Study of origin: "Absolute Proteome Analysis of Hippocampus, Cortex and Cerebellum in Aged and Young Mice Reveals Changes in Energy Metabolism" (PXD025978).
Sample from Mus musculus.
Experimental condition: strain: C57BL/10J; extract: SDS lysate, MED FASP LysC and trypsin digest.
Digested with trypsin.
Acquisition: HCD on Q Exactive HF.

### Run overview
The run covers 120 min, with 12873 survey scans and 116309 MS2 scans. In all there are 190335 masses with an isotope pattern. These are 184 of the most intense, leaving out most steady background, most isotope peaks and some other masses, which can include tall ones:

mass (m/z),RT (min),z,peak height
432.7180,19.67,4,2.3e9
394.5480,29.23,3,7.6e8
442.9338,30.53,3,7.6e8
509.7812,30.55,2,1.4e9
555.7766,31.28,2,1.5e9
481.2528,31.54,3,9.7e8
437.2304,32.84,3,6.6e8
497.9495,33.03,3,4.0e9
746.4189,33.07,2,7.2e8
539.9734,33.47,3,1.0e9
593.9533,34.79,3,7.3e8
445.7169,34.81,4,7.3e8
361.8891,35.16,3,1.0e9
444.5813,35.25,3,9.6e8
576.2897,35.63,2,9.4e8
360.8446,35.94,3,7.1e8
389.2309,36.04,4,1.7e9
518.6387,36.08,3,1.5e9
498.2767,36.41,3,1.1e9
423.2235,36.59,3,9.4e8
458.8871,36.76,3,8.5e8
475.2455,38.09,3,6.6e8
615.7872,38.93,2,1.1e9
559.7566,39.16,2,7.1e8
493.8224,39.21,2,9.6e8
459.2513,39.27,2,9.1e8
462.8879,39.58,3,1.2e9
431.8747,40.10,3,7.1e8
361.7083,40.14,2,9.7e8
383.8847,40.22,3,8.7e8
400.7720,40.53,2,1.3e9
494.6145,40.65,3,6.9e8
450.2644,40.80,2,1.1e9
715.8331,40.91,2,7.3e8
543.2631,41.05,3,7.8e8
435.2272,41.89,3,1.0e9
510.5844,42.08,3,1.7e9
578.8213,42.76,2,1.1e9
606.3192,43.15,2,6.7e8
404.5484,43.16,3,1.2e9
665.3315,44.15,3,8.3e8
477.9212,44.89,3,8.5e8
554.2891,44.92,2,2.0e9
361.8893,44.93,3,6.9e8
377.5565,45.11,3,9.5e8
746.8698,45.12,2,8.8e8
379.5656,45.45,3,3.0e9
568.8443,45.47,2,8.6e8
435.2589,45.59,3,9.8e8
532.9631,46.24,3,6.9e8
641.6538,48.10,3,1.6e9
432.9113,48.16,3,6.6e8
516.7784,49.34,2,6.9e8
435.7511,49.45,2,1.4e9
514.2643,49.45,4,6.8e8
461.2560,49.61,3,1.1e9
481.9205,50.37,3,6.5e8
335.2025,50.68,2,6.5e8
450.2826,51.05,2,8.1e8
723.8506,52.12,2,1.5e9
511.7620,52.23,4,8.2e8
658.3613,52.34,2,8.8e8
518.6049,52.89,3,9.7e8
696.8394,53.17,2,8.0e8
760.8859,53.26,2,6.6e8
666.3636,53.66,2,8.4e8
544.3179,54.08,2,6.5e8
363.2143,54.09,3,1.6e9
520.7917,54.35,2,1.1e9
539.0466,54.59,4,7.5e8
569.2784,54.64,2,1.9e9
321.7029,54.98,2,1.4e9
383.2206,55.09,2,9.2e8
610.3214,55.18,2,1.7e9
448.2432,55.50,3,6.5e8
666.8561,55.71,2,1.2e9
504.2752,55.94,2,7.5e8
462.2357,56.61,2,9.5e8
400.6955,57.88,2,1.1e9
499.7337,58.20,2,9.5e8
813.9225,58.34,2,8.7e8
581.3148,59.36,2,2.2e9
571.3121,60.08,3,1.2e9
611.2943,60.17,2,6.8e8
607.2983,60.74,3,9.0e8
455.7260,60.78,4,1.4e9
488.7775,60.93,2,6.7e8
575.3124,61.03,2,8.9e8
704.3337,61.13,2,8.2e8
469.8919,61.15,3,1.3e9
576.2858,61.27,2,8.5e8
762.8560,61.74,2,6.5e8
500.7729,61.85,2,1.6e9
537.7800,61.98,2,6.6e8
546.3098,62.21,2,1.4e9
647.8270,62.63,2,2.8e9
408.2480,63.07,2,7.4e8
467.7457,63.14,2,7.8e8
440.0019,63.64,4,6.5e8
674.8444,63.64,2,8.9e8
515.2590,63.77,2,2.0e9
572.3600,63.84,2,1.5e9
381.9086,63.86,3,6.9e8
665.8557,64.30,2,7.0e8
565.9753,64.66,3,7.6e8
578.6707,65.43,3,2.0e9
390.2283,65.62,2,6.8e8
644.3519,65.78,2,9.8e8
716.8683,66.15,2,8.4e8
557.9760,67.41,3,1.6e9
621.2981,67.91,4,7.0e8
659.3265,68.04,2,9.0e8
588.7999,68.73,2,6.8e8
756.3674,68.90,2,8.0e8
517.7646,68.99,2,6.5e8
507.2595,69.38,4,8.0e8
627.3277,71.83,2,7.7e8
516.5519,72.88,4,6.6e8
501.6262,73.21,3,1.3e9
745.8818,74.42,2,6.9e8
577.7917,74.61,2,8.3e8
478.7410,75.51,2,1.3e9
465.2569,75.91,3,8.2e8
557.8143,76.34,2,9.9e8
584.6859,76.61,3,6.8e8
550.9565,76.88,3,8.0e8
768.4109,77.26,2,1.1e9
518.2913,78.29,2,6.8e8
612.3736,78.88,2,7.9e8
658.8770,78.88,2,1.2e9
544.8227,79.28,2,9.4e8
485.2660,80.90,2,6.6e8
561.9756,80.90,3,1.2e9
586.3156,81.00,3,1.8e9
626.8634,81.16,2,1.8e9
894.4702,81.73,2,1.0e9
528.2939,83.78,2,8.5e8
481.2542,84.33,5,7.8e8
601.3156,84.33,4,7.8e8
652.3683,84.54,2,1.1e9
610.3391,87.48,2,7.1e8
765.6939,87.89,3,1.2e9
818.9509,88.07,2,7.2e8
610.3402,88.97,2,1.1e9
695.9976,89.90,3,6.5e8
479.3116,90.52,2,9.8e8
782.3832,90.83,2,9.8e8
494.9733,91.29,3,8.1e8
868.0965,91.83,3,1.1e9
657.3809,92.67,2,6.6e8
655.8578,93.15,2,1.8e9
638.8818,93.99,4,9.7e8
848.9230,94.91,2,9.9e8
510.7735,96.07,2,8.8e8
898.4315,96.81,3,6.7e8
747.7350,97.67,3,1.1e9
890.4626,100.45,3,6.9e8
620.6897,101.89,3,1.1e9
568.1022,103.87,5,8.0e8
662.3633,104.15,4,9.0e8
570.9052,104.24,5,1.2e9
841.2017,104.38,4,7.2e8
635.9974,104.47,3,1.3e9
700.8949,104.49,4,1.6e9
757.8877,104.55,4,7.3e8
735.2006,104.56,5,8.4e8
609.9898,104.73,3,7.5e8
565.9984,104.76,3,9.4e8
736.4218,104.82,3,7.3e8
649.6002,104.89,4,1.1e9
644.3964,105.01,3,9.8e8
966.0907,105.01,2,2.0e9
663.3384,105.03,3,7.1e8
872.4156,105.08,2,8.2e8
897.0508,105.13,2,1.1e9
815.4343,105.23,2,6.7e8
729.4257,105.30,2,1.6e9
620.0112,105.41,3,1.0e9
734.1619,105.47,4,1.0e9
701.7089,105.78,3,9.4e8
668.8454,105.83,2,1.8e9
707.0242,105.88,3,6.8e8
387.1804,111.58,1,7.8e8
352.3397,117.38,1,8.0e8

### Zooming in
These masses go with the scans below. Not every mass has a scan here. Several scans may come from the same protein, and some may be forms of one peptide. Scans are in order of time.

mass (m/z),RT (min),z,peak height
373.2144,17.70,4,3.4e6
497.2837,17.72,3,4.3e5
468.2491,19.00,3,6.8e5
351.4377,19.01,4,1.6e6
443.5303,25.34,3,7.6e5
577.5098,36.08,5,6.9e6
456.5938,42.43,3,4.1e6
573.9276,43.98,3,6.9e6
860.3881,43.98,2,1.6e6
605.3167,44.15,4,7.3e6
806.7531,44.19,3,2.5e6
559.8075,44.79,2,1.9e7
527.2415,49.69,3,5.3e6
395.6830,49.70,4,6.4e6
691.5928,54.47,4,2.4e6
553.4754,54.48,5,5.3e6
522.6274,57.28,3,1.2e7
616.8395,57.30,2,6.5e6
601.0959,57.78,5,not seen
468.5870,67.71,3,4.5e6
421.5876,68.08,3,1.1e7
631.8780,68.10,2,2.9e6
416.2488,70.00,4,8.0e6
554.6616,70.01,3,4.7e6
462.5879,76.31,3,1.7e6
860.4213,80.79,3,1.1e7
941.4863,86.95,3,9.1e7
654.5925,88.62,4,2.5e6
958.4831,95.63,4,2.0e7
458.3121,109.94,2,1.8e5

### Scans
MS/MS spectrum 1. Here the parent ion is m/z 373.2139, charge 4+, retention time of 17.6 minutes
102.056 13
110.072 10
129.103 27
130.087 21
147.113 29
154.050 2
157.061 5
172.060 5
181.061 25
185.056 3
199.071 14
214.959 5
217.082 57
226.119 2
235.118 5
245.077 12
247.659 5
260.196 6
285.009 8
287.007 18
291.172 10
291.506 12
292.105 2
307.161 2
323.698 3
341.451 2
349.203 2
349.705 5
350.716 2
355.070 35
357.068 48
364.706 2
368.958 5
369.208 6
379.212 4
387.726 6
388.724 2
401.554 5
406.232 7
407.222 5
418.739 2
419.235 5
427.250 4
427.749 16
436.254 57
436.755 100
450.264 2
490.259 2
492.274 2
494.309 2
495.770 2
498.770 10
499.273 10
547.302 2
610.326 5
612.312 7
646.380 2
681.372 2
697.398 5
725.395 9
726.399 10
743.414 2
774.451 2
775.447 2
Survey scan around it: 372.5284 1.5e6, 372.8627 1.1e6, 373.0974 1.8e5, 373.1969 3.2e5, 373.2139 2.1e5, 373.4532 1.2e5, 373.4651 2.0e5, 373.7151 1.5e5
Labelled peaks:
m/z 102.056: a1
m/z 110.072: imm H
m/z 129.103: y1-H2O
m/z 130.087: y1-NH3
m/z 147.113: y1
m/z 247.659: y4++
m/z 260.196: y2
m/z 368.958: precursor-NH3++++
m/z 369.208: precursor-NH3++++ isotope
m/z 406.232: b6++
m/z 490.259: b8-NH3++
m/z 494.309: y4
m/z 498.770: b8++
m/z 499.273: b8++ isotope
m/z 547.302: b9++
Rank 1: ERQRLQANPHLK
Confidence: 0.90
Protein: Aminoacylase-1 (Acy1, Q99JW2)

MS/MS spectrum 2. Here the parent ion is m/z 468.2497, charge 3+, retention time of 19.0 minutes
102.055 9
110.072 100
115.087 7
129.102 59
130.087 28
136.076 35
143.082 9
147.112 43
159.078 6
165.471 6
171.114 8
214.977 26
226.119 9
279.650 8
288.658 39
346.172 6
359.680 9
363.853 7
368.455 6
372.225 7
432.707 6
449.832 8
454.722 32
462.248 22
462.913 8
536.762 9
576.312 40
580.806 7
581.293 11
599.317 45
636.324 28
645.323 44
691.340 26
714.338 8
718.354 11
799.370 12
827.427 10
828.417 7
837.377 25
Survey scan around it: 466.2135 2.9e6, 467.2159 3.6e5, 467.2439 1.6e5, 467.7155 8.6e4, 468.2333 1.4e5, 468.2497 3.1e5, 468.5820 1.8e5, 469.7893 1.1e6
Labelled peaks:
m/z 102.055: imm E
m/z 129.102: y1-H2O
m/z 130.087: y1-NH3
m/z 147.112: y1
m/z 279.650: y5-H2O++
m/z 288.658: y5++
m/z 346.172: y6++
m/z 462.248: precursor-H2O+++
m/z 576.312: y5
m/z 580.806: y10++
m/z 599.317: b5
m/z 636.324: y11-H2O++
m/z 645.323: y11++
m/z 691.340: y6
m/z 827.427: b7
Rank 1: IERAELDGSERK
Confidence: 0.99
Protein: Nidogen-2 (Nid2, O88322)

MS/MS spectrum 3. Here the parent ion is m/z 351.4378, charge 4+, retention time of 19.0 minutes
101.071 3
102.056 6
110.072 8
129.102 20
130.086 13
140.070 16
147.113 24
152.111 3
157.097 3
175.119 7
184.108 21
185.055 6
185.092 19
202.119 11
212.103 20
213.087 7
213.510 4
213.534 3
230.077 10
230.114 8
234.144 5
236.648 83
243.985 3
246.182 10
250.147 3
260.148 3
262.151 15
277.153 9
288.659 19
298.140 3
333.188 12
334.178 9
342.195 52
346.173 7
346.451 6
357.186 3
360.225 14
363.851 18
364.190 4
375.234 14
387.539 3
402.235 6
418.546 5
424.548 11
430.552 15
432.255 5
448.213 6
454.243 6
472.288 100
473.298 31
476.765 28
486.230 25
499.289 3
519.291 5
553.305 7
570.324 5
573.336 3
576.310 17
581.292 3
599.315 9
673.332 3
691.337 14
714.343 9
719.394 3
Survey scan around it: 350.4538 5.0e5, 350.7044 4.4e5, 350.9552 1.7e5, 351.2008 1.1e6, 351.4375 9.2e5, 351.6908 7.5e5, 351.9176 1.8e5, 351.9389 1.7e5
The same neutral mass as scan 2, at another charge and at about the same time. The peaks in common include scan 2's b5, y1, y5, y5++, y6 and y6++.
Labelled peaks:
m/z 102.056: imm E
m/z 129.102: y1-H2O
m/z 130.086: y1-NH3
m/z 147.113: y1
m/z 152.111: y2++
m/z 260.148: y4++
m/z 288.659: y5++
m/z 346.173: y6++
m/z 387.539: y10+++
m/z 430.552: y11+++
m/z 432.255: y3
m/z 519.291: y4
m/z 576.310: y5
m/z 599.315: b5
m/z 673.332: y6-H2O
m/z 691.337: y6
Rank 1: IERAELDGSERK
Confidence: 0.99
Protein: Nidogen-2 (Nid2, O88322)

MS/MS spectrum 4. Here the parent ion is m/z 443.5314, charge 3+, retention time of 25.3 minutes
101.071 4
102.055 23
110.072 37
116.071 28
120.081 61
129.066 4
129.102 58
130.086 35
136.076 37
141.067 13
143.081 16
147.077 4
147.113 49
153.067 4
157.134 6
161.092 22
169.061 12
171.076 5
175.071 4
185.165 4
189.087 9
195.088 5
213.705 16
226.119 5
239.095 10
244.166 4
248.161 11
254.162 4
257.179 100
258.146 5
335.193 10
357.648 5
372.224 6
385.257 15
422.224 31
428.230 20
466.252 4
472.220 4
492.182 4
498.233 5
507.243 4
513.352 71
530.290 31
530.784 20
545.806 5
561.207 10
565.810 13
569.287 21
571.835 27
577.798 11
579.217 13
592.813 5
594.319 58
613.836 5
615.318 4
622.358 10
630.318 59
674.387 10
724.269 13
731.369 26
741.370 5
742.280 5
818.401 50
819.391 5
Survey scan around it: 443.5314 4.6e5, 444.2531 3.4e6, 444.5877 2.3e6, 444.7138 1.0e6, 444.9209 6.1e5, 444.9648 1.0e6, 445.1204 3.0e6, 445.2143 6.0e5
Labelled peaks:
m/z 102.055: a1
m/z 110.072: imm H
m/z 116.071: y2-NH3++
m/z 120.081: imm F
m/z 129.102: y1-H2O
m/z 130.086: y1-NH3
m/z 136.076: imm Y
m/z 147.113: y1
m/z 169.061: b2-H2O
m/z 248.161: y2
m/z 335.193: y3
m/z 422.224: y4
m/z 492.182: b5-H2O
m/z 498.233: y9-H2O++
m/z 507.243: y9++
m/z 569.287: y5
m/z 579.217: b6-H2O
m/z 742.280: b7-H2O
m/z 819.391: y7
Rank 1: EGEGHSYFSSTK
Confidence: 0.99
Protein: Phosphodiesterase (Pde4b, Q8VBU5)

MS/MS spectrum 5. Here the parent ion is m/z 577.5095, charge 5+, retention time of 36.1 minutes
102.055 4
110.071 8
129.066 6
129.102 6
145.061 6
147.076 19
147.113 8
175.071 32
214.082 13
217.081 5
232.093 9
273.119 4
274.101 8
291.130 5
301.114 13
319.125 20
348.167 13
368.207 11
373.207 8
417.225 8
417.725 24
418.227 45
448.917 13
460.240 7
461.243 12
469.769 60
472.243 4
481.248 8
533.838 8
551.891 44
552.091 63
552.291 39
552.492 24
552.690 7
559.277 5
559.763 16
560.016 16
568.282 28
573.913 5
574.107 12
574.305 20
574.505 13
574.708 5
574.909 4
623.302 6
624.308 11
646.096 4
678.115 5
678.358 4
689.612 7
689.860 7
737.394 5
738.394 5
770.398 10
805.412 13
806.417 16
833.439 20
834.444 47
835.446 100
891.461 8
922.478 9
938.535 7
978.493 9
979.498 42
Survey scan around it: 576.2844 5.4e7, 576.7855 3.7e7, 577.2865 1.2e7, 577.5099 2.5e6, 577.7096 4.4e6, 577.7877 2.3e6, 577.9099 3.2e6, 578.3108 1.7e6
Labelled peaks: -
Rank 1: no peptide assigned

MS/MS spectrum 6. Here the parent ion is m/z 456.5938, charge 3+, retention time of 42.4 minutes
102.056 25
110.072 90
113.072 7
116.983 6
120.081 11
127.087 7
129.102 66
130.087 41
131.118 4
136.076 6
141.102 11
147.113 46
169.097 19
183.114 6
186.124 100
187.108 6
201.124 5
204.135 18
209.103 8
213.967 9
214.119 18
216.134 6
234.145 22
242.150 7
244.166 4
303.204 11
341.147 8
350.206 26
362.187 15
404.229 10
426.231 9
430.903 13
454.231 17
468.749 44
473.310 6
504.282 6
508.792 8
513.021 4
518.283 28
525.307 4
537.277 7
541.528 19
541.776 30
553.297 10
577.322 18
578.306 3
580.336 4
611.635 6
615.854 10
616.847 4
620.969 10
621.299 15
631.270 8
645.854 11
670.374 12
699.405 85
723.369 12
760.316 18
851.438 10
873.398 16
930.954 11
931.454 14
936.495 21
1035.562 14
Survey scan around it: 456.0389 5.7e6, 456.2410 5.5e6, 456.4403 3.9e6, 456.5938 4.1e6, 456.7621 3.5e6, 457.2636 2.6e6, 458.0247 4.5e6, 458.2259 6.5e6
Labelled peaks:
m/z 102.056: imm E
m/z 110.072: imm H
m/z 129.102: y1-H2O
m/z 130.087: y1-NH3
m/z 147.113: y1
m/z 209.103: b2
m/z 216.134: y2-H2O
m/z 234.145: y2
m/z 404.229: b7++
m/z 468.749: b8++
m/z 518.283: b9++
m/z 580.336: y10++
m/z 615.854: y11++
m/z 936.495: b8
m/z 1035.562: b9
Rank 1: HATRIIDEVVSK
Confidence: 0.99
Protein: BAG family molecular chaperone regulator 2 (Bag2, Q91YN9)

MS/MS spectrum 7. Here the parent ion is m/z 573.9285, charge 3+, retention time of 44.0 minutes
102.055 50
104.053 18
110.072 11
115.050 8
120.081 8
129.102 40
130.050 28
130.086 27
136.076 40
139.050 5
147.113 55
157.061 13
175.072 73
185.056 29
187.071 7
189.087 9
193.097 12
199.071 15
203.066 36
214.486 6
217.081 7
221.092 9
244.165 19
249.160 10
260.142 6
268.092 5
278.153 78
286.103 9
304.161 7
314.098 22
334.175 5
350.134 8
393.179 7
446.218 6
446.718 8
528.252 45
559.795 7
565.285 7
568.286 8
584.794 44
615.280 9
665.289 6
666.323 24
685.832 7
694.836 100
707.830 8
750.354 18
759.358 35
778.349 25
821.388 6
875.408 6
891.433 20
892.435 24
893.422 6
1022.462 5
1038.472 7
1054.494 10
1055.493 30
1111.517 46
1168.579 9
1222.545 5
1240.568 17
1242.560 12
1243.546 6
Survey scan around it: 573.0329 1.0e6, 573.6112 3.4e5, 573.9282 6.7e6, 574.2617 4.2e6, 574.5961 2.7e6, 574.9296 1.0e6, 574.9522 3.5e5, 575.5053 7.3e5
Labelled peaks:
m/z 102.055: imm E
m/z 104.053: imm M
m/z 129.102: y1-H2O
m/z 130.086: y1-NH3
m/z 136.076: imm Y
m/z 147.113: y1
m/z 175.072: a2
m/z 185.056: b2-H2O
m/z 187.071: int. EG
m/z 189.087: int. SE-CO
m/z 193.097: int. GY-CO
m/z 199.071: int. SE-H2O
m/z 203.066: b2
m/z 217.081: int. SE
m/z 221.092: int. GY
m/z 260.142: y2-H2O
m/z 278.153: y2
m/z 314.098: b3-H2O
m/z 334.175: int. GYI
m/z 350.134: int. EGY
m/z 393.179: y3
m/z 446.718: y8++
m/z 528.252: b9++
m/z 584.794: y10++
m/z 665.289: b6
m/z 666.323: y11++
m/z 685.832: y12-H2O++
m/z 694.836: y12++
m/z 750.354: y13-H2O++
m/z 759.358: y13++
m/z 821.388: y7
m/z 875.408: y8-NH3
m/z 892.435: y8
m/z 1038.472: b9-NH3
m/z 1055.493: b9
m/z 1168.579: y10
Rank 1: DSEGYIYARGSQDMK
Confidence: 0.99
Protein: Aminoacylase-1 (Acy1, Q99JW2)

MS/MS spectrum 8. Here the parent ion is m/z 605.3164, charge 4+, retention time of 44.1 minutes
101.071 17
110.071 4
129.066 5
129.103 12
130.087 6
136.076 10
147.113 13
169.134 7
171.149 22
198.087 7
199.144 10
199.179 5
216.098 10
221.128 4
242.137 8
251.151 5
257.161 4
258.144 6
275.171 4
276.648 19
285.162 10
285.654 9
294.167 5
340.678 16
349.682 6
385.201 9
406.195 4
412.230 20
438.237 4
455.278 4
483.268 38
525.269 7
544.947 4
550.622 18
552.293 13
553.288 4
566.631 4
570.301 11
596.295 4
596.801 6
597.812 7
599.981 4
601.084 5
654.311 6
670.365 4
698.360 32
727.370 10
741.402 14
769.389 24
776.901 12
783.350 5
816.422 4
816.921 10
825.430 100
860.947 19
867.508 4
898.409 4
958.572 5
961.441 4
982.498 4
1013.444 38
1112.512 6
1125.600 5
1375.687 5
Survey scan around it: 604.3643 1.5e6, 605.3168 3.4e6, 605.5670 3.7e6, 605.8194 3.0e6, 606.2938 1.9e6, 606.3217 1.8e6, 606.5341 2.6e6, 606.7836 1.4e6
Labelled peaks:
m/z 101.071: imm Q
m/z 129.103: y1-H2O
m/z 130.087: y1-NH3
m/z 136.076: imm Y
m/z 147.113: y1
m/z 198.087: int. SQ-H2O
m/z 216.098: int. SQ
m/z 242.137: b5++
m/z 257.161: y2-H2O
m/z 258.144: y2-NH3
m/z 275.171: y2
m/z 276.648: b6-H2O++
m/z 285.654: b6++
m/z 340.678: b7-H2O++
m/z 349.682: b7++
m/z 385.201: b8++
m/z 412.230: b4
m/z 438.237: y3
m/z 483.268: b5
m/z 525.269: y4
m/z 550.622: y14+++
m/z 552.293: b6-H2O
m/z 570.301: b6
m/z 596.801: y10-H2O++
m/z 654.311: y5
m/z 670.365: a7
m/z 698.360: b7
m/z 727.370: y12++
m/z 741.402: a8
m/z 769.389: b8
m/z 776.901: y13++
m/z 783.350: y6
m/z 816.422: y14-H2O++
m/z 816.921: y14-NH3++
m/z 825.430: y14++
m/z 860.947: y15++
m/z 982.498: b19-NH3++
Rank 1: RSPAASQAPVSRVSLQEESYQK
Confidence: 0.99
Protein: Phosphodiesterase (Pde4b, Q8VBU5)

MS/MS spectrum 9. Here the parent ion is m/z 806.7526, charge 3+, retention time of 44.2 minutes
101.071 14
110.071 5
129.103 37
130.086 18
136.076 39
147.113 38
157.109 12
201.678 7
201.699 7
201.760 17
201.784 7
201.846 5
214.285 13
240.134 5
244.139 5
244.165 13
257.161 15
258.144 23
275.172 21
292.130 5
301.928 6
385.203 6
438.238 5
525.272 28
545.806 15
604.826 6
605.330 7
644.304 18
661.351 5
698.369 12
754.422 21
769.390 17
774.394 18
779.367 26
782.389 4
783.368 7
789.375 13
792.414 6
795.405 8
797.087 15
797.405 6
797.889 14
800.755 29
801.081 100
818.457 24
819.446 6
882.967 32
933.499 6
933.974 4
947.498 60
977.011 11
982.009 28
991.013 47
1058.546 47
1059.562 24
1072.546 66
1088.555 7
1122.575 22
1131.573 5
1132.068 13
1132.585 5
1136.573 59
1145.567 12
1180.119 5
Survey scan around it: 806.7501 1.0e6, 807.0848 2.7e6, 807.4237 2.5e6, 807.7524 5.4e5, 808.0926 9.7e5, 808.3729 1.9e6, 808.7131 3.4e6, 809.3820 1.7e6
Same neutral mass as scan 8, in a different charge state and at about the same time. Shared peaks include scan 8's b7, b8, b8++, y1, y2, y3 and y4.
Labelled peaks:
m/z 101.071: imm Q
m/z 129.103: y1-H2O
m/z 130.086: y1-NH3
m/z 136.076: imm Y
m/z 147.113: y1
m/z 240.134: int. PAA
m/z 244.139: b2
m/z 257.161: y2-H2O
m/z 258.144: y2-NH3
m/z 275.172: y2
m/z 292.130: int. YQ
m/z 385.203: b8++
m/z 438.238: y3
m/z 525.272: y4
m/z 604.826: b12++
m/z 605.330: b12++ isotope
m/z 698.369: b7
m/z 754.422: b15++
m/z 769.390: b8
m/z 800.755: precursor-H2O+++
m/z 801.081: precursor-NH3+++
m/z 818.457: b16++
m/z 882.967: b17++
m/z 947.498: b18++
m/z 982.009: b19-H2O++
m/z 991.013: b19++
m/z 1072.546: b20++
m/z 1122.575: y21-H2O++
m/z 1131.573: y21++
m/z 1132.068: y21++ isotope
m/z 1136.573: b21++
Rank 1: RSPAASQAPVSRVSLQEESYQK
Confidence: 0.99
Protein: Phosphodiesterase (Pde4b, Q8VBU5)

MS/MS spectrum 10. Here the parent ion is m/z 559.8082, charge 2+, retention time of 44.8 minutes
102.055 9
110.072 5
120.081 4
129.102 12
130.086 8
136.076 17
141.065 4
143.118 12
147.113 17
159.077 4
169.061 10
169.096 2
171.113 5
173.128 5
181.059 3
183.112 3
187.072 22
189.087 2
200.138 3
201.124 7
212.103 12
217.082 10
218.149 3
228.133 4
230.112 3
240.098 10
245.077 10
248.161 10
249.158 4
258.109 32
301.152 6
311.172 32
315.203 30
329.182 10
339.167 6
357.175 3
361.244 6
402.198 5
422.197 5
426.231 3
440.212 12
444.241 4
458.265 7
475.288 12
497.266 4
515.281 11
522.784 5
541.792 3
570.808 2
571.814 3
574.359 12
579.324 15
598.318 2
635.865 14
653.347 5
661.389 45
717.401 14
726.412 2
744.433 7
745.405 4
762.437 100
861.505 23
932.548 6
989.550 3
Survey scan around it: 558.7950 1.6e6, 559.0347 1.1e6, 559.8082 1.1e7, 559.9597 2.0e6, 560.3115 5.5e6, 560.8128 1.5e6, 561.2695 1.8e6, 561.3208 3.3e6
Labelled peaks:
m/z 102.055: a1
m/z 129.102: y1-H2O
m/z 130.086: y1-NH3
m/z 143.118: int. AV-CO
m/z 147.113: y1
m/z 159.077: a2
m/z 169.061: b2-H2O
m/z 171.113: int. AV
m/z 173.128: int. VT-CO
m/z 183.112: int. VT-H2O
m/z 187.072: b2
m/z 189.087: int. TS
m/z 200.138: int. NL-CO
m/z 201.124: int. VT
m/z 228.133: int. NL
m/z 230.112: a3
m/z 240.098: b3-H2O
m/z 248.161: y2
m/z 258.109: b3
m/z 301.152: int. SVN
m/z 329.182: a4
m/z 339.167: b4-H2O
m/z 357.175: b4
m/z 361.244: y3
m/z 402.198: int. TSVN
m/z 440.212: b5-H2O
m/z 458.265: y4-NH3
m/z 475.288: y4
m/z 574.359: y5
m/z 661.389: y6
m/z 744.433: y7-H2O
m/z 745.405: y7-NH3
m/z 762.437: y7
m/z 861.505: y8
m/z 932.548: y9
Rank 1: EGAVTSVNLTK
Confidence: 0.99
Protein: Aminoacylase-1 (Acy1, Q99JW2)

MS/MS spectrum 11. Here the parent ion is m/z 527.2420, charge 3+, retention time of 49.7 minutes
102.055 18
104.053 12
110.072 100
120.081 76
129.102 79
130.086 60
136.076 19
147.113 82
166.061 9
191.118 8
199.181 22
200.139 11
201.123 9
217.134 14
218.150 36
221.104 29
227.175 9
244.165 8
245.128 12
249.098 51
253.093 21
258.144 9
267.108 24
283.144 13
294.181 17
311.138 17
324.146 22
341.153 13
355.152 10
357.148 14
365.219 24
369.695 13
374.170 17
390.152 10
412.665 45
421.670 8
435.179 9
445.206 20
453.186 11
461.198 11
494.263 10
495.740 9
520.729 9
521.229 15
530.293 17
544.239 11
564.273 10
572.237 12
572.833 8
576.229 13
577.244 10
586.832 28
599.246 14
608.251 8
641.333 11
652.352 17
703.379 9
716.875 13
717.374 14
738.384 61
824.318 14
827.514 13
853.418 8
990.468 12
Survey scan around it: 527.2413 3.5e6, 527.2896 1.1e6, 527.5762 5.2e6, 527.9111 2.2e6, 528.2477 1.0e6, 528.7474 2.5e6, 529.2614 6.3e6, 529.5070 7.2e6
Labelled peaks:
m/z 102.055: a1
m/z 110.072: imm H
m/z 120.081: imm F
m/z 129.102: y1-H2O
m/z 130.086: y1-NH3
m/z 147.113: y1
m/z 217.134: int. PF-CO
m/z 245.128: int. PF
m/z 249.098: b2-H2O
m/z 253.093: int. HD
m/z 267.108: b2
m/z 294.181: y2
m/z 324.146: int. HW
m/z 355.152: b5-H2O++
m/z 365.219: y3
m/z 369.695: y6++
m/z 374.170: int. PFE
m/z 390.152: int. HHD
m/z 412.665: b6-H2O++
m/z 421.670: b6++
m/z 435.179: b3-H2O
m/z 445.206: int. PFEA
m/z 453.186: b3
m/z 494.263: y4
m/z 495.740: y8++
m/z 564.273: y9++
m/z 572.237: b4-H2O
m/z 576.229: int. WHHD
m/z 599.246: b9-H2O++
m/z 608.251: b9++
m/z 641.333: y5
m/z 738.384: y6
m/z 824.318: b6-H2O
m/z 853.418: y7
m/z 990.468: y8
Rank 1: EHWHHDPFEAFK
Confidence: 0.99
Protein: Aminoacylase-1 (Acy1, Q99JW2)

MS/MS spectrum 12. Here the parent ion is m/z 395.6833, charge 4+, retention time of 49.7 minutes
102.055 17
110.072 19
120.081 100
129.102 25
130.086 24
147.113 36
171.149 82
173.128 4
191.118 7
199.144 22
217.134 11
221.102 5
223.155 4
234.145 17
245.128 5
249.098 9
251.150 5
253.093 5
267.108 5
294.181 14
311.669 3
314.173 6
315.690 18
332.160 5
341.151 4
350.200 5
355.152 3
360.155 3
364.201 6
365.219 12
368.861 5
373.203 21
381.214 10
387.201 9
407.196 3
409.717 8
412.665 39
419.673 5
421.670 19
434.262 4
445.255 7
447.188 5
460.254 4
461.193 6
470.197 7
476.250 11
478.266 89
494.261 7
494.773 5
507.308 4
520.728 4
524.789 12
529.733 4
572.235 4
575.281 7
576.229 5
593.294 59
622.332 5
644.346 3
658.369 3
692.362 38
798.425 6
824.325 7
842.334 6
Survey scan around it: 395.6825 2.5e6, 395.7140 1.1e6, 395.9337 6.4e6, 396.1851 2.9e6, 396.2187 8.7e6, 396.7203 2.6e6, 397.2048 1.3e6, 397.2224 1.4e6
Same neutral mass as scan 11, in a different charge state and at about the same time. Shared peaks include scan 11's b2, b6++, y1, y2, y3 and y4.
Labelled peaks:
m/z 102.055: a1
m/z 110.072: imm H
m/z 120.081: imm F
m/z 129.102: y1-H2O
m/z 130.086: y1-NH3
m/z 147.113: y1
m/z 249.098: b2-H2O
m/z 267.108: b2
m/z 294.181: y2
m/z 355.152: b5-H2O++
m/z 360.155: int. DPF
m/z 365.219: y3
m/z 412.665: b6-H2O++
m/z 421.670: b6++
m/z 461.193: b7-H2O++
m/z 470.197: b7++
m/z 476.250: y4-H2O
m/z 494.261: y4
m/z 572.235: b4-H2O
m/z 576.229: int. WHHD
m/z 824.325: b6-H2O
m/z 842.334: b6
Rank 1: EHWHHDPFEAFK
Confidence: 0.99
Protein: Aminoacylase-1 (Acy1, Q99JW2)
Likely co-fragmented peptide: VVDPFSK (2+, m/z 396.22): b2 199.144, y2 234.145, b3 314.173, y3 381.214, y4 478.266, y5 593.294, y6 692.362

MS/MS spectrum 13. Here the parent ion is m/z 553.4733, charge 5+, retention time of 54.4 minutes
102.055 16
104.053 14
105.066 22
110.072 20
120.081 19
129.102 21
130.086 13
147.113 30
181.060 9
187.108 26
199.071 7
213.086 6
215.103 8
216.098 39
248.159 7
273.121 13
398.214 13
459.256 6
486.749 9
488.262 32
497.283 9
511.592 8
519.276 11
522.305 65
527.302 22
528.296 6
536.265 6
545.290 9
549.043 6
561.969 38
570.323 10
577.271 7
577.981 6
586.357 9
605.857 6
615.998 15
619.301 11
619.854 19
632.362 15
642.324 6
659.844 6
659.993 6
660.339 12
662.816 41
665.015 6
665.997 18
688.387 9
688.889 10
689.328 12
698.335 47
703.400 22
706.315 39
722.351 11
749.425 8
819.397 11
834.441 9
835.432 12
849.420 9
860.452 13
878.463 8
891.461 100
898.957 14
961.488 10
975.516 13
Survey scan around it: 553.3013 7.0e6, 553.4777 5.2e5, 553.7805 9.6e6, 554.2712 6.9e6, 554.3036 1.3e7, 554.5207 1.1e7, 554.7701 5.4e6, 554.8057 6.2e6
Labelled peaks:
m/z 102.055: imm E
m/z 104.053: imm M
m/z 110.072: imm H
m/z 120.081: imm F
m/z 129.102: y1-H2O
m/z 130.086: y1-NH3
m/z 147.113: y1
m/z 199.071: b2-H2O
m/z 398.214: y4
m/z 497.283: y5
m/z 659.844: b11++
m/z 849.420: b14++
m/z 898.957: b15++
Rank 1: SEGHRFPRTIHMTFVPDEEVGGHK
Confidence: 0.90
Protein: Aminoacylase-1 (Acy1, Q99JW2)
Likely co-fragmented peptide: SQGMALSLGDK (2+, m/z 553.78): b2 216.098, b3 273.121, y5 519.276, y6 632.362, y7 703.400, y8 834.441, y9 891.461

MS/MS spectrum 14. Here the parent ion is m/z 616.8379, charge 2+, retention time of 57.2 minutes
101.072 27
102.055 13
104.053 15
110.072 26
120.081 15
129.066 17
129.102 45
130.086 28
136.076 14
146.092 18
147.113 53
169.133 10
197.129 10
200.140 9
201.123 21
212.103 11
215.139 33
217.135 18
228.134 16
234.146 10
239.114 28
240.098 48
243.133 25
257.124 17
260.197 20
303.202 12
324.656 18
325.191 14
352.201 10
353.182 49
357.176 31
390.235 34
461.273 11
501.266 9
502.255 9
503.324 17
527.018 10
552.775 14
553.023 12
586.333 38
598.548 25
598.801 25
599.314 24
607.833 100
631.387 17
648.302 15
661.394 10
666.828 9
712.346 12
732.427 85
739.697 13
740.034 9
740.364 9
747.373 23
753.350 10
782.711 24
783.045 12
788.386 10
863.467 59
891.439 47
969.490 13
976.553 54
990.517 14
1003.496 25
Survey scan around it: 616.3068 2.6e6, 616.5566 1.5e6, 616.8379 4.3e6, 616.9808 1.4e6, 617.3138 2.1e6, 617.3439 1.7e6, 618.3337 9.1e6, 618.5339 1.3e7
Labelled peaks:
m/z 101.072: a1
m/z 104.053: imm M
m/z 129.102: y1-H2O
m/z 130.086: y1-NH3
m/z 147.113: y1
m/z 201.123: int. IS
m/z 239.114: b2-H2O
m/z 240.098: b2-NH3
m/z 257.124: b2
m/z 303.202: y3
m/z 352.201: b3-H2O
m/z 353.182: b3-NH3
m/z 390.235: y4
m/z 503.324: y5
m/z 607.833: precursor-H2O++
m/z 631.387: y6
m/z 712.346: b6-H2O
m/z 732.427: y7
m/z 863.467: y8
m/z 969.490: b9-H2O
m/z 976.553: y9
Rank 1: QQLMTQISGVK
Confidence: 0.99
Protein: Phosphodiesterase (Pde4b, Q8VBU5)

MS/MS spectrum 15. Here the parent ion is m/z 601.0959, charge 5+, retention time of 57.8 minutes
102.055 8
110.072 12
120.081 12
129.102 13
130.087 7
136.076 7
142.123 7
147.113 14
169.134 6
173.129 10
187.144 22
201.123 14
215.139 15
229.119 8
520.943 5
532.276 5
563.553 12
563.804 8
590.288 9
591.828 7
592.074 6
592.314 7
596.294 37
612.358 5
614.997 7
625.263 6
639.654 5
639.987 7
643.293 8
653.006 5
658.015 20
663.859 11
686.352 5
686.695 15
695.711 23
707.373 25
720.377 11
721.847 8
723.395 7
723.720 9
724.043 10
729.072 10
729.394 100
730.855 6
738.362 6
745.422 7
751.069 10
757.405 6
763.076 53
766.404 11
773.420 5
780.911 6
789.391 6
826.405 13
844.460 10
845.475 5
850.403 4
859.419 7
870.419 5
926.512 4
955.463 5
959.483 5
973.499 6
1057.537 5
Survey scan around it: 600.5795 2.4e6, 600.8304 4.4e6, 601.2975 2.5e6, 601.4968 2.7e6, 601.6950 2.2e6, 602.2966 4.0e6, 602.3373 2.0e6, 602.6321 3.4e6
Labelled peaks:
m/z 102.055: imm E
m/z 110.072: imm H
m/z 120.081: imm F
m/z 129.102: y1-H2O
m/z 130.087: y1-NH3
m/z 147.113: y1
m/z 201.123: y2-NH3
m/z 639.654: y17+++
m/z 639.987: y17+++ isotope
m/z 643.293: b6
m/z 738.362: b7-H2O
m/z 826.405: y7
m/z 850.403: y15-NH3++
m/z 870.419: b8
m/z 955.463: y8
m/z 973.499: b18++
m/z 1057.537: y19-H2O++
Rank 1: LMHSSSLNNTSISRFGVNTENEDHLAK
Confidence: 0.90
Protein: Phosphodiesterase (Pde4b, Q8VBU5)

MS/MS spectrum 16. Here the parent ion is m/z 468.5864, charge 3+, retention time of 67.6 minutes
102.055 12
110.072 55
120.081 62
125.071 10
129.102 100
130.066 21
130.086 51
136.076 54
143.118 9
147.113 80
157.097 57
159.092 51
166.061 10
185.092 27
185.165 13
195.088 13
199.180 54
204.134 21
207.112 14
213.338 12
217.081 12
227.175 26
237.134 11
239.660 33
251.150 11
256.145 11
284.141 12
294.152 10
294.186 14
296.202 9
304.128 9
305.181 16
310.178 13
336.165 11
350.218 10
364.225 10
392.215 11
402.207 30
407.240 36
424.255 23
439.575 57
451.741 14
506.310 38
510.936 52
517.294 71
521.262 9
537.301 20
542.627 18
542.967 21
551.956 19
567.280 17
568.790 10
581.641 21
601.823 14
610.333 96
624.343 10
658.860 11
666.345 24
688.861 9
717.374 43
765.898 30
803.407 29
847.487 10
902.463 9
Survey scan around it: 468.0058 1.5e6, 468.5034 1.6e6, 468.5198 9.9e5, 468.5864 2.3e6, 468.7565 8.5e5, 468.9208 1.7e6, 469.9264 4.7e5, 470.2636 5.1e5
Labelled peaks:
m/z 129.102: y1-H2O
m/z 130.086: y1-NH3
m/z 147.113: y1
m/z 157.097: a2
m/z 159.092: imm W
m/z 185.092: b2
m/z 204.134: y2
m/z 305.181: y3
m/z 392.215: y4
m/z 424.255: y8++
m/z 439.575: y11+++
m/z 517.294: y9++
m/z 601.823: y10-NH3++
m/z 610.333: y10++
m/z 658.860: y11++
Rank 1: SPWWVRVTSTGK
Confidence: 0.99
Protein: Aminoacylase-1 (Acy1, Q99JW2)

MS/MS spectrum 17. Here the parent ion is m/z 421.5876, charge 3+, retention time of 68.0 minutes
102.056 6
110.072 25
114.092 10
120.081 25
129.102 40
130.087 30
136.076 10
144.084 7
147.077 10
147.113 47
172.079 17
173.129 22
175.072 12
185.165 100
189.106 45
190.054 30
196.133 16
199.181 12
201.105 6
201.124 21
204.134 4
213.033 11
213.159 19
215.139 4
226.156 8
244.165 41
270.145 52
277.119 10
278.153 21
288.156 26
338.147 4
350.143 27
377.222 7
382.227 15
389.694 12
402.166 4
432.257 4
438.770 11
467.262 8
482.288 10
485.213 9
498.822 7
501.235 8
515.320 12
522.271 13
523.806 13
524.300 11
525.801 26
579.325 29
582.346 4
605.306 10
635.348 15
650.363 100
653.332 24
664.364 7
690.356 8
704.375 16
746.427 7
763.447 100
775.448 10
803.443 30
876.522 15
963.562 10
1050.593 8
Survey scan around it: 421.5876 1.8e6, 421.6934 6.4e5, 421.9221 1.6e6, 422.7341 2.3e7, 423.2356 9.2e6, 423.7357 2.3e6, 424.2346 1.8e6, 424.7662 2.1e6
Labelled peaks:
m/z 102.056: imm E
m/z 120.081: imm F
m/z 129.102: y1-H2O
m/z 130.087: y1-NH3
m/z 147.077: int. SS-CO
m/z 147.113: y1
m/z 173.129: int. IS-CO
m/z 175.072: int. SS
m/z 185.165: a2
m/z 201.124: int. IS
m/z 213.159: b2
m/z 270.145: int. ISS-H2O
m/z 288.156: int. ISS
m/z 382.227: y6++
m/z 432.257: y3
m/z 438.770: y7++
m/z 482.288: y8++
m/z 525.801: y9++
m/z 579.325: y4
m/z 582.346: y10++
m/z 650.363: y5
m/z 746.427: y6-NH3
m/z 763.447: y6
m/z 963.562: y8
m/z 1050.593: y9
Rank 1: VISSILAFREK
Confidence: 0.99
Protein: Aminoacylase-1 (Acy1, Q99JW2)

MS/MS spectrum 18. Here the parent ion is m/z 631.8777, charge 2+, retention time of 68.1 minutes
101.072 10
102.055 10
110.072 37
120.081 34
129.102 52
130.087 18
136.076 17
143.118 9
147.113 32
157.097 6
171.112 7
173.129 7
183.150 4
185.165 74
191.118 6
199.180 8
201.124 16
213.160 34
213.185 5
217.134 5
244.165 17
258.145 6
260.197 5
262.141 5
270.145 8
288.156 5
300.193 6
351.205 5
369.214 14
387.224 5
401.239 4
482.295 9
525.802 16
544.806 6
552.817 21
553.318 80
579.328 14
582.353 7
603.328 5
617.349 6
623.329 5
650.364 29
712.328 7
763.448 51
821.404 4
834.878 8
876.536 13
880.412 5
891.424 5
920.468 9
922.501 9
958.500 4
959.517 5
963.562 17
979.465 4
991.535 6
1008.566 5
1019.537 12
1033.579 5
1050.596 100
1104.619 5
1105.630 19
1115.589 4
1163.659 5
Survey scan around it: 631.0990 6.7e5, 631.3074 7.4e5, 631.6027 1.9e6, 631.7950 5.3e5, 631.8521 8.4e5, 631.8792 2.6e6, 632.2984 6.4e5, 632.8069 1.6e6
Same neutral mass as scan 17, at another charge and at about the same time. Shared peaks include scan 17's y1, y4, y5, y6, y8, y9, y9++ and y10++.
Labelled peaks:
m/z 102.055: imm E
m/z 120.081: imm F
m/z 129.102: y1-H2O
m/z 130.087: y1-NH3
m/z 147.113: y1
m/z 173.129: int. IS-CO
m/z 185.165: a2
m/z 201.124: int. IS
m/z 213.160: b2
m/z 258.145: y2-H2O
m/z 270.145: int. ISS-H2O
m/z 288.156: int. ISS
m/z 300.193: b3
m/z 369.214: b4-H2O
m/z 387.224: b4
m/z 401.239: int. ISSI
m/z 482.295: b5-H2O
m/z 525.802: y9++
m/z 579.328: y4
m/z 582.353: y10++
m/z 650.364: y5
m/z 763.448: y6
m/z 876.536: y7
m/z 963.562: y8
m/z 1033.579: y9-NH3
m/z 1050.596: y9
Rank 1: VISSILAFREK
Confidence: 0.99
Protein: Aminoacylase-1 (Acy1, Q99JW2)

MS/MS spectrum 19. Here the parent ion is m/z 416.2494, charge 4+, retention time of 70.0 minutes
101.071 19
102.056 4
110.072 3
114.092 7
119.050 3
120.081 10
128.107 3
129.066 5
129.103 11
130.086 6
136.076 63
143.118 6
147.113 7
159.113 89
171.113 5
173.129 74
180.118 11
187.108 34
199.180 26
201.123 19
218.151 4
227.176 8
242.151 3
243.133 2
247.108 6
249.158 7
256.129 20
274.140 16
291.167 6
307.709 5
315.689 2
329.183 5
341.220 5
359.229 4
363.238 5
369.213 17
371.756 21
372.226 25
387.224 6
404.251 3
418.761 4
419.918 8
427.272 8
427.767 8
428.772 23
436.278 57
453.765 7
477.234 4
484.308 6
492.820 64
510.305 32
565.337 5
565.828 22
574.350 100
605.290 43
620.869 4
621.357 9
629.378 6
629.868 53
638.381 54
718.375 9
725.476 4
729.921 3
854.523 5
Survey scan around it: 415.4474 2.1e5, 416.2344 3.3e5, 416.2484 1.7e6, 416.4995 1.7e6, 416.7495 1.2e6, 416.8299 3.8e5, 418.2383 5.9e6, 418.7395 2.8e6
Labelled peaks:
m/z 101.071: imm Q
m/z 102.056: imm E
m/z 129.103: y1-H2O
m/z 130.086: y1-NH3
m/z 136.076: imm Y
m/z 143.118: int. AV-CO
m/z 147.113: y1
m/z 159.113: a2
m/z 171.113: int. AV
m/z 173.129: int. SI-CO
m/z 187.108: b2
m/z 201.123: int. SI
m/z 242.151: int. IQ
m/z 243.133: int. LE
m/z 256.129: b3-H2O
m/z 274.140: b3
m/z 329.183: int. SIQ
m/z 359.229: a4
m/z 369.213: b4-H2O
m/z 371.756: y6++
m/z 387.224: b4
m/z 427.272: y7-H2O++
m/z 427.767: y7-NH3++
m/z 436.278: y7++
m/z 477.234: int. YLEA
m/z 484.308: y8-NH3++
m/z 492.820: y8++
m/z 574.350: y9++
m/z 629.378: y10-H2O++
m/z 629.868: y10-NH3++
m/z 638.381: y10++
m/z 725.476: y6-NH3
m/z 729.921: y12-NH3++
m/z 854.523: y7-NH3
Rank 1: SVSIQYLEAVRRLK
Confidence: 0.99
Protein: Aminoacylase-1 (Acy1, Q99JW2)

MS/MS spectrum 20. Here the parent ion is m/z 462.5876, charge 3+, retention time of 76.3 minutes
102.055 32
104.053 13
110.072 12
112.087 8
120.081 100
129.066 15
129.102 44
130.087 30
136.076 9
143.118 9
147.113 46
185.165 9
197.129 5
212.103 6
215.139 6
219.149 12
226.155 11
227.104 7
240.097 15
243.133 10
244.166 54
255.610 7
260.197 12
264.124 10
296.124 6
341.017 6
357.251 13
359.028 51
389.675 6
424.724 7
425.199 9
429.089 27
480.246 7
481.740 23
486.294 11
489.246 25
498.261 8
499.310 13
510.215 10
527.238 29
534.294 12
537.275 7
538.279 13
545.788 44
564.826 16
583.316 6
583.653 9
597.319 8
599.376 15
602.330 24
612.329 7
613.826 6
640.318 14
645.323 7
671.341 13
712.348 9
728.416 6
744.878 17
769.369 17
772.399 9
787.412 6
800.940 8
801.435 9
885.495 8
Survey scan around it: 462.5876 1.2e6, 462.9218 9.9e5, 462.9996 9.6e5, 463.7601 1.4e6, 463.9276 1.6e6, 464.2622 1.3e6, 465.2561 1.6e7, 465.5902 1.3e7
Labelled peaks:
m/z 102.055: a1
m/z 104.053: imm M
m/z 112.087: imm R-NH3
m/z 129.102: y1-H2O
m/z 130.087: y1-NH3
m/z 147.113: y1
m/z 226.155: y2-H2O
m/z 240.097: b2-H2O
m/z 244.166: y2
m/z 264.124: b4-H2O++
m/z 357.251: y3
m/z 486.294: y4
m/z 499.310: y8++
m/z 527.238: b4-H2O
m/z 564.826: y9++
m/z 599.376: y5
m/z 640.318: b5-H2O
m/z 728.416: y6
m/z 769.369: b6-H2O
Rank 1: EQMRLELELPK
Confidence: 0.99
Protein: Phosphodiesterase (Pde4b, Q8VBU5)

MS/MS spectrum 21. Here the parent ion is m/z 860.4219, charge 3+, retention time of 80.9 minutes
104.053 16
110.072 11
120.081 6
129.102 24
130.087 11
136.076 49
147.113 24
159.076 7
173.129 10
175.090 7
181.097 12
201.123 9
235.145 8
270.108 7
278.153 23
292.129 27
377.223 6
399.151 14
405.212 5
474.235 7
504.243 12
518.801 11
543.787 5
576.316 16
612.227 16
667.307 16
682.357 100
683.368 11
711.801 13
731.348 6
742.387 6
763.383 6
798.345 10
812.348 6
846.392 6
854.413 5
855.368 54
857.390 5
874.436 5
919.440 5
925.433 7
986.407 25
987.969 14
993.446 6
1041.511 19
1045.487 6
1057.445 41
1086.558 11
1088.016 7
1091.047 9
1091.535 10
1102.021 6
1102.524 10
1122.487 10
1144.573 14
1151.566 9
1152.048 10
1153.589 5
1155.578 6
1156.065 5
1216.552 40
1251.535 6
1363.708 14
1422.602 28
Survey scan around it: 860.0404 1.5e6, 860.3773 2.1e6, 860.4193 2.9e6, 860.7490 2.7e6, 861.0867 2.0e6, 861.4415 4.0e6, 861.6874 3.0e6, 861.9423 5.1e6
Labelled peaks: -
Rank 1: not identified
Some peaks fit a peptide that may have been co-isolated: VTYMVHDFEEGGGVAMGMYNQDK (3+, m/z 860.04): y1 147.113, b2 201.123, y4 504.243, y5 667.307, y6 798.345, y7 855.368, y8 986.407, b8 993.446, y9 1057.445, b9 1122.487, b10 1251.535, b13 1422.602

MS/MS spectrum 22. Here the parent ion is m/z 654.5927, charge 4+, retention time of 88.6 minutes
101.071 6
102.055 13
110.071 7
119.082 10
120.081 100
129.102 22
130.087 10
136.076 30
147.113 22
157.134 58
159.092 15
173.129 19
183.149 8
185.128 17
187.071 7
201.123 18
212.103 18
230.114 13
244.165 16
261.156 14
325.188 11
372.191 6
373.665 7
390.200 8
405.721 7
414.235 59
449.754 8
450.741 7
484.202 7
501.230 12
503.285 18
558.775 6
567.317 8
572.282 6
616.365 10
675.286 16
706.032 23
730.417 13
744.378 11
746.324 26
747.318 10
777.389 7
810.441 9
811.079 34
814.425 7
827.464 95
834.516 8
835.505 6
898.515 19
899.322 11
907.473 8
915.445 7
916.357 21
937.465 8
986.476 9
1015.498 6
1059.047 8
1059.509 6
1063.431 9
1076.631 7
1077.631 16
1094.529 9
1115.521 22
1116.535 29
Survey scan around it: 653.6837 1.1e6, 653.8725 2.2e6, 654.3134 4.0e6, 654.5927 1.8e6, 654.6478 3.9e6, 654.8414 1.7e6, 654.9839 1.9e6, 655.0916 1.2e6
Labelled peaks:
m/z 102.055: imm E
m/z 129.102: y1-H2O
m/z 130.087: y1-NH3
m/z 136.076: imm Y
m/z 147.113: y1
m/z 157.134: a2
m/z 159.092: imm W
m/z 185.128: b2
m/z 244.165: y2
m/z 450.741: y7++
m/z 558.775: y9++
m/z 567.317: b11-NH3++
m/z 706.032: y17+++
m/z 744.378: y18+++
m/z 777.389: y19+++
m/z 811.079: y20+++
m/z 1015.498: y8
m/z 1116.535: y9
Rank 1: AITVDPIRGNLYWTDWNREAPK
Confidence: 0.90
Protein: Nidogen-2 (Nid2, O88322)
Likely co-fragmented peptide: DATNVGDEGGFAPNILENK (3+, m/z 654.32): b2 187.071, y2 261.156, y3 390.200, b5 501.230, y4 503.285, y5 616.365, y7 827.464, b11 1063.431

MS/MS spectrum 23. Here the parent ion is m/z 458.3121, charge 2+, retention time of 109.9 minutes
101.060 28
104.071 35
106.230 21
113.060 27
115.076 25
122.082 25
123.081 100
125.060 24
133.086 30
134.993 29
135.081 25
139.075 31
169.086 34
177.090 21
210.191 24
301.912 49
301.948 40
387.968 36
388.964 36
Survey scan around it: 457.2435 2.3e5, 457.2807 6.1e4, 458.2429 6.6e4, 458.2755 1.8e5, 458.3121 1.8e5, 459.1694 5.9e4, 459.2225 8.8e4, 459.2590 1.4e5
Labelled peaks: -
Rank 1: not identified

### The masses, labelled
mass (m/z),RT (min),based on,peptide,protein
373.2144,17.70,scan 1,ERQRLQANPHLK,Acy1
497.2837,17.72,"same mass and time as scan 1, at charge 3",ERQRLQANPHLK,Acy1
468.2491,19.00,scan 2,IERAELDGSERK,Nid2
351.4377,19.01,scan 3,IERAELDGSERK,Nid2
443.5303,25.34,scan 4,EGEGHSYFSSTK,Pde4b
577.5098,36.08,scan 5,no label,-
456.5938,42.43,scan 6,HATRIIDEVVSK,Bag2
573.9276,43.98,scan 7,DSEGYIYARGSQDMK,Acy1
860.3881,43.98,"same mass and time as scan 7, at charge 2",DSEGYIYARGSQDMK,Acy1
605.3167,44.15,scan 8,RSPAASQAPVSRVSLQEESYQK,Pde4b
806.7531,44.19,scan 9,RSPAASQAPVSRVSLQEESYQK,Pde4b
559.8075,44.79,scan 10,EGAVTSVNLTK,Acy1
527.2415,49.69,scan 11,EHWHHDPFEAFK,Acy1
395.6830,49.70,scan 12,EHWHHDPFEAFK,Acy1
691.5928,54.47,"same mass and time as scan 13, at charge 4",SEGHRFPRTIHMTFVPDEEVGGHK,Acy1
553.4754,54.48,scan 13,SEGHRFPRTIHMTFVPDEEVGGHK,Acy1
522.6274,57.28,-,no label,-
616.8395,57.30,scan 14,QQLMTQISGVK,Pde4b
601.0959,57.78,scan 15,LMHSSSLNNTSISRFGVNTENEDHLAK,Pde4b
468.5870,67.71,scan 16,SPWWVRVTSTGK,Acy1
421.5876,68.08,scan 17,VISSILAFREK,Acy1
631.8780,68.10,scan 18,VISSILAFREK,Acy1
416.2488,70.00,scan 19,SVSIQYLEAVRRLK,Acy1
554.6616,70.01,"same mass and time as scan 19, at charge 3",SVSIQYLEAVRRLK,Acy1
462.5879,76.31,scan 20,EQMRLELELPK,Pde4b
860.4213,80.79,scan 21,no label,-
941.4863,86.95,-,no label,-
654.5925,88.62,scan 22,AITVDPIRGNLYWTDWNREAPK,Nid2
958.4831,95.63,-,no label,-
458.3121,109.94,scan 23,no label,-

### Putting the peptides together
- Scans 1, 7, 10, 11, 12, 13, 16, 17, 18 and 19: 8 peptides of Aminoacylase-1 (Acy1, Q99JW2). These scans cover residues 89-153, 192-203 and 222-255 of its 408 residues.
- Scans 2, 3 and 22: 2 peptides of Nidogen-2 (Nid2, O88322). These scans cover residues 1238-1249 and 1261-1282 of its 1403 residues.
- Scans 4, 8, 9, 14, 15 and 20: 5 peptides of Phosphodiesterase (Pde4b, Q8VBU5). These scans cover residues 24-34, 181-202, 287-297, 299-325 and 680-691 of its 721 residues.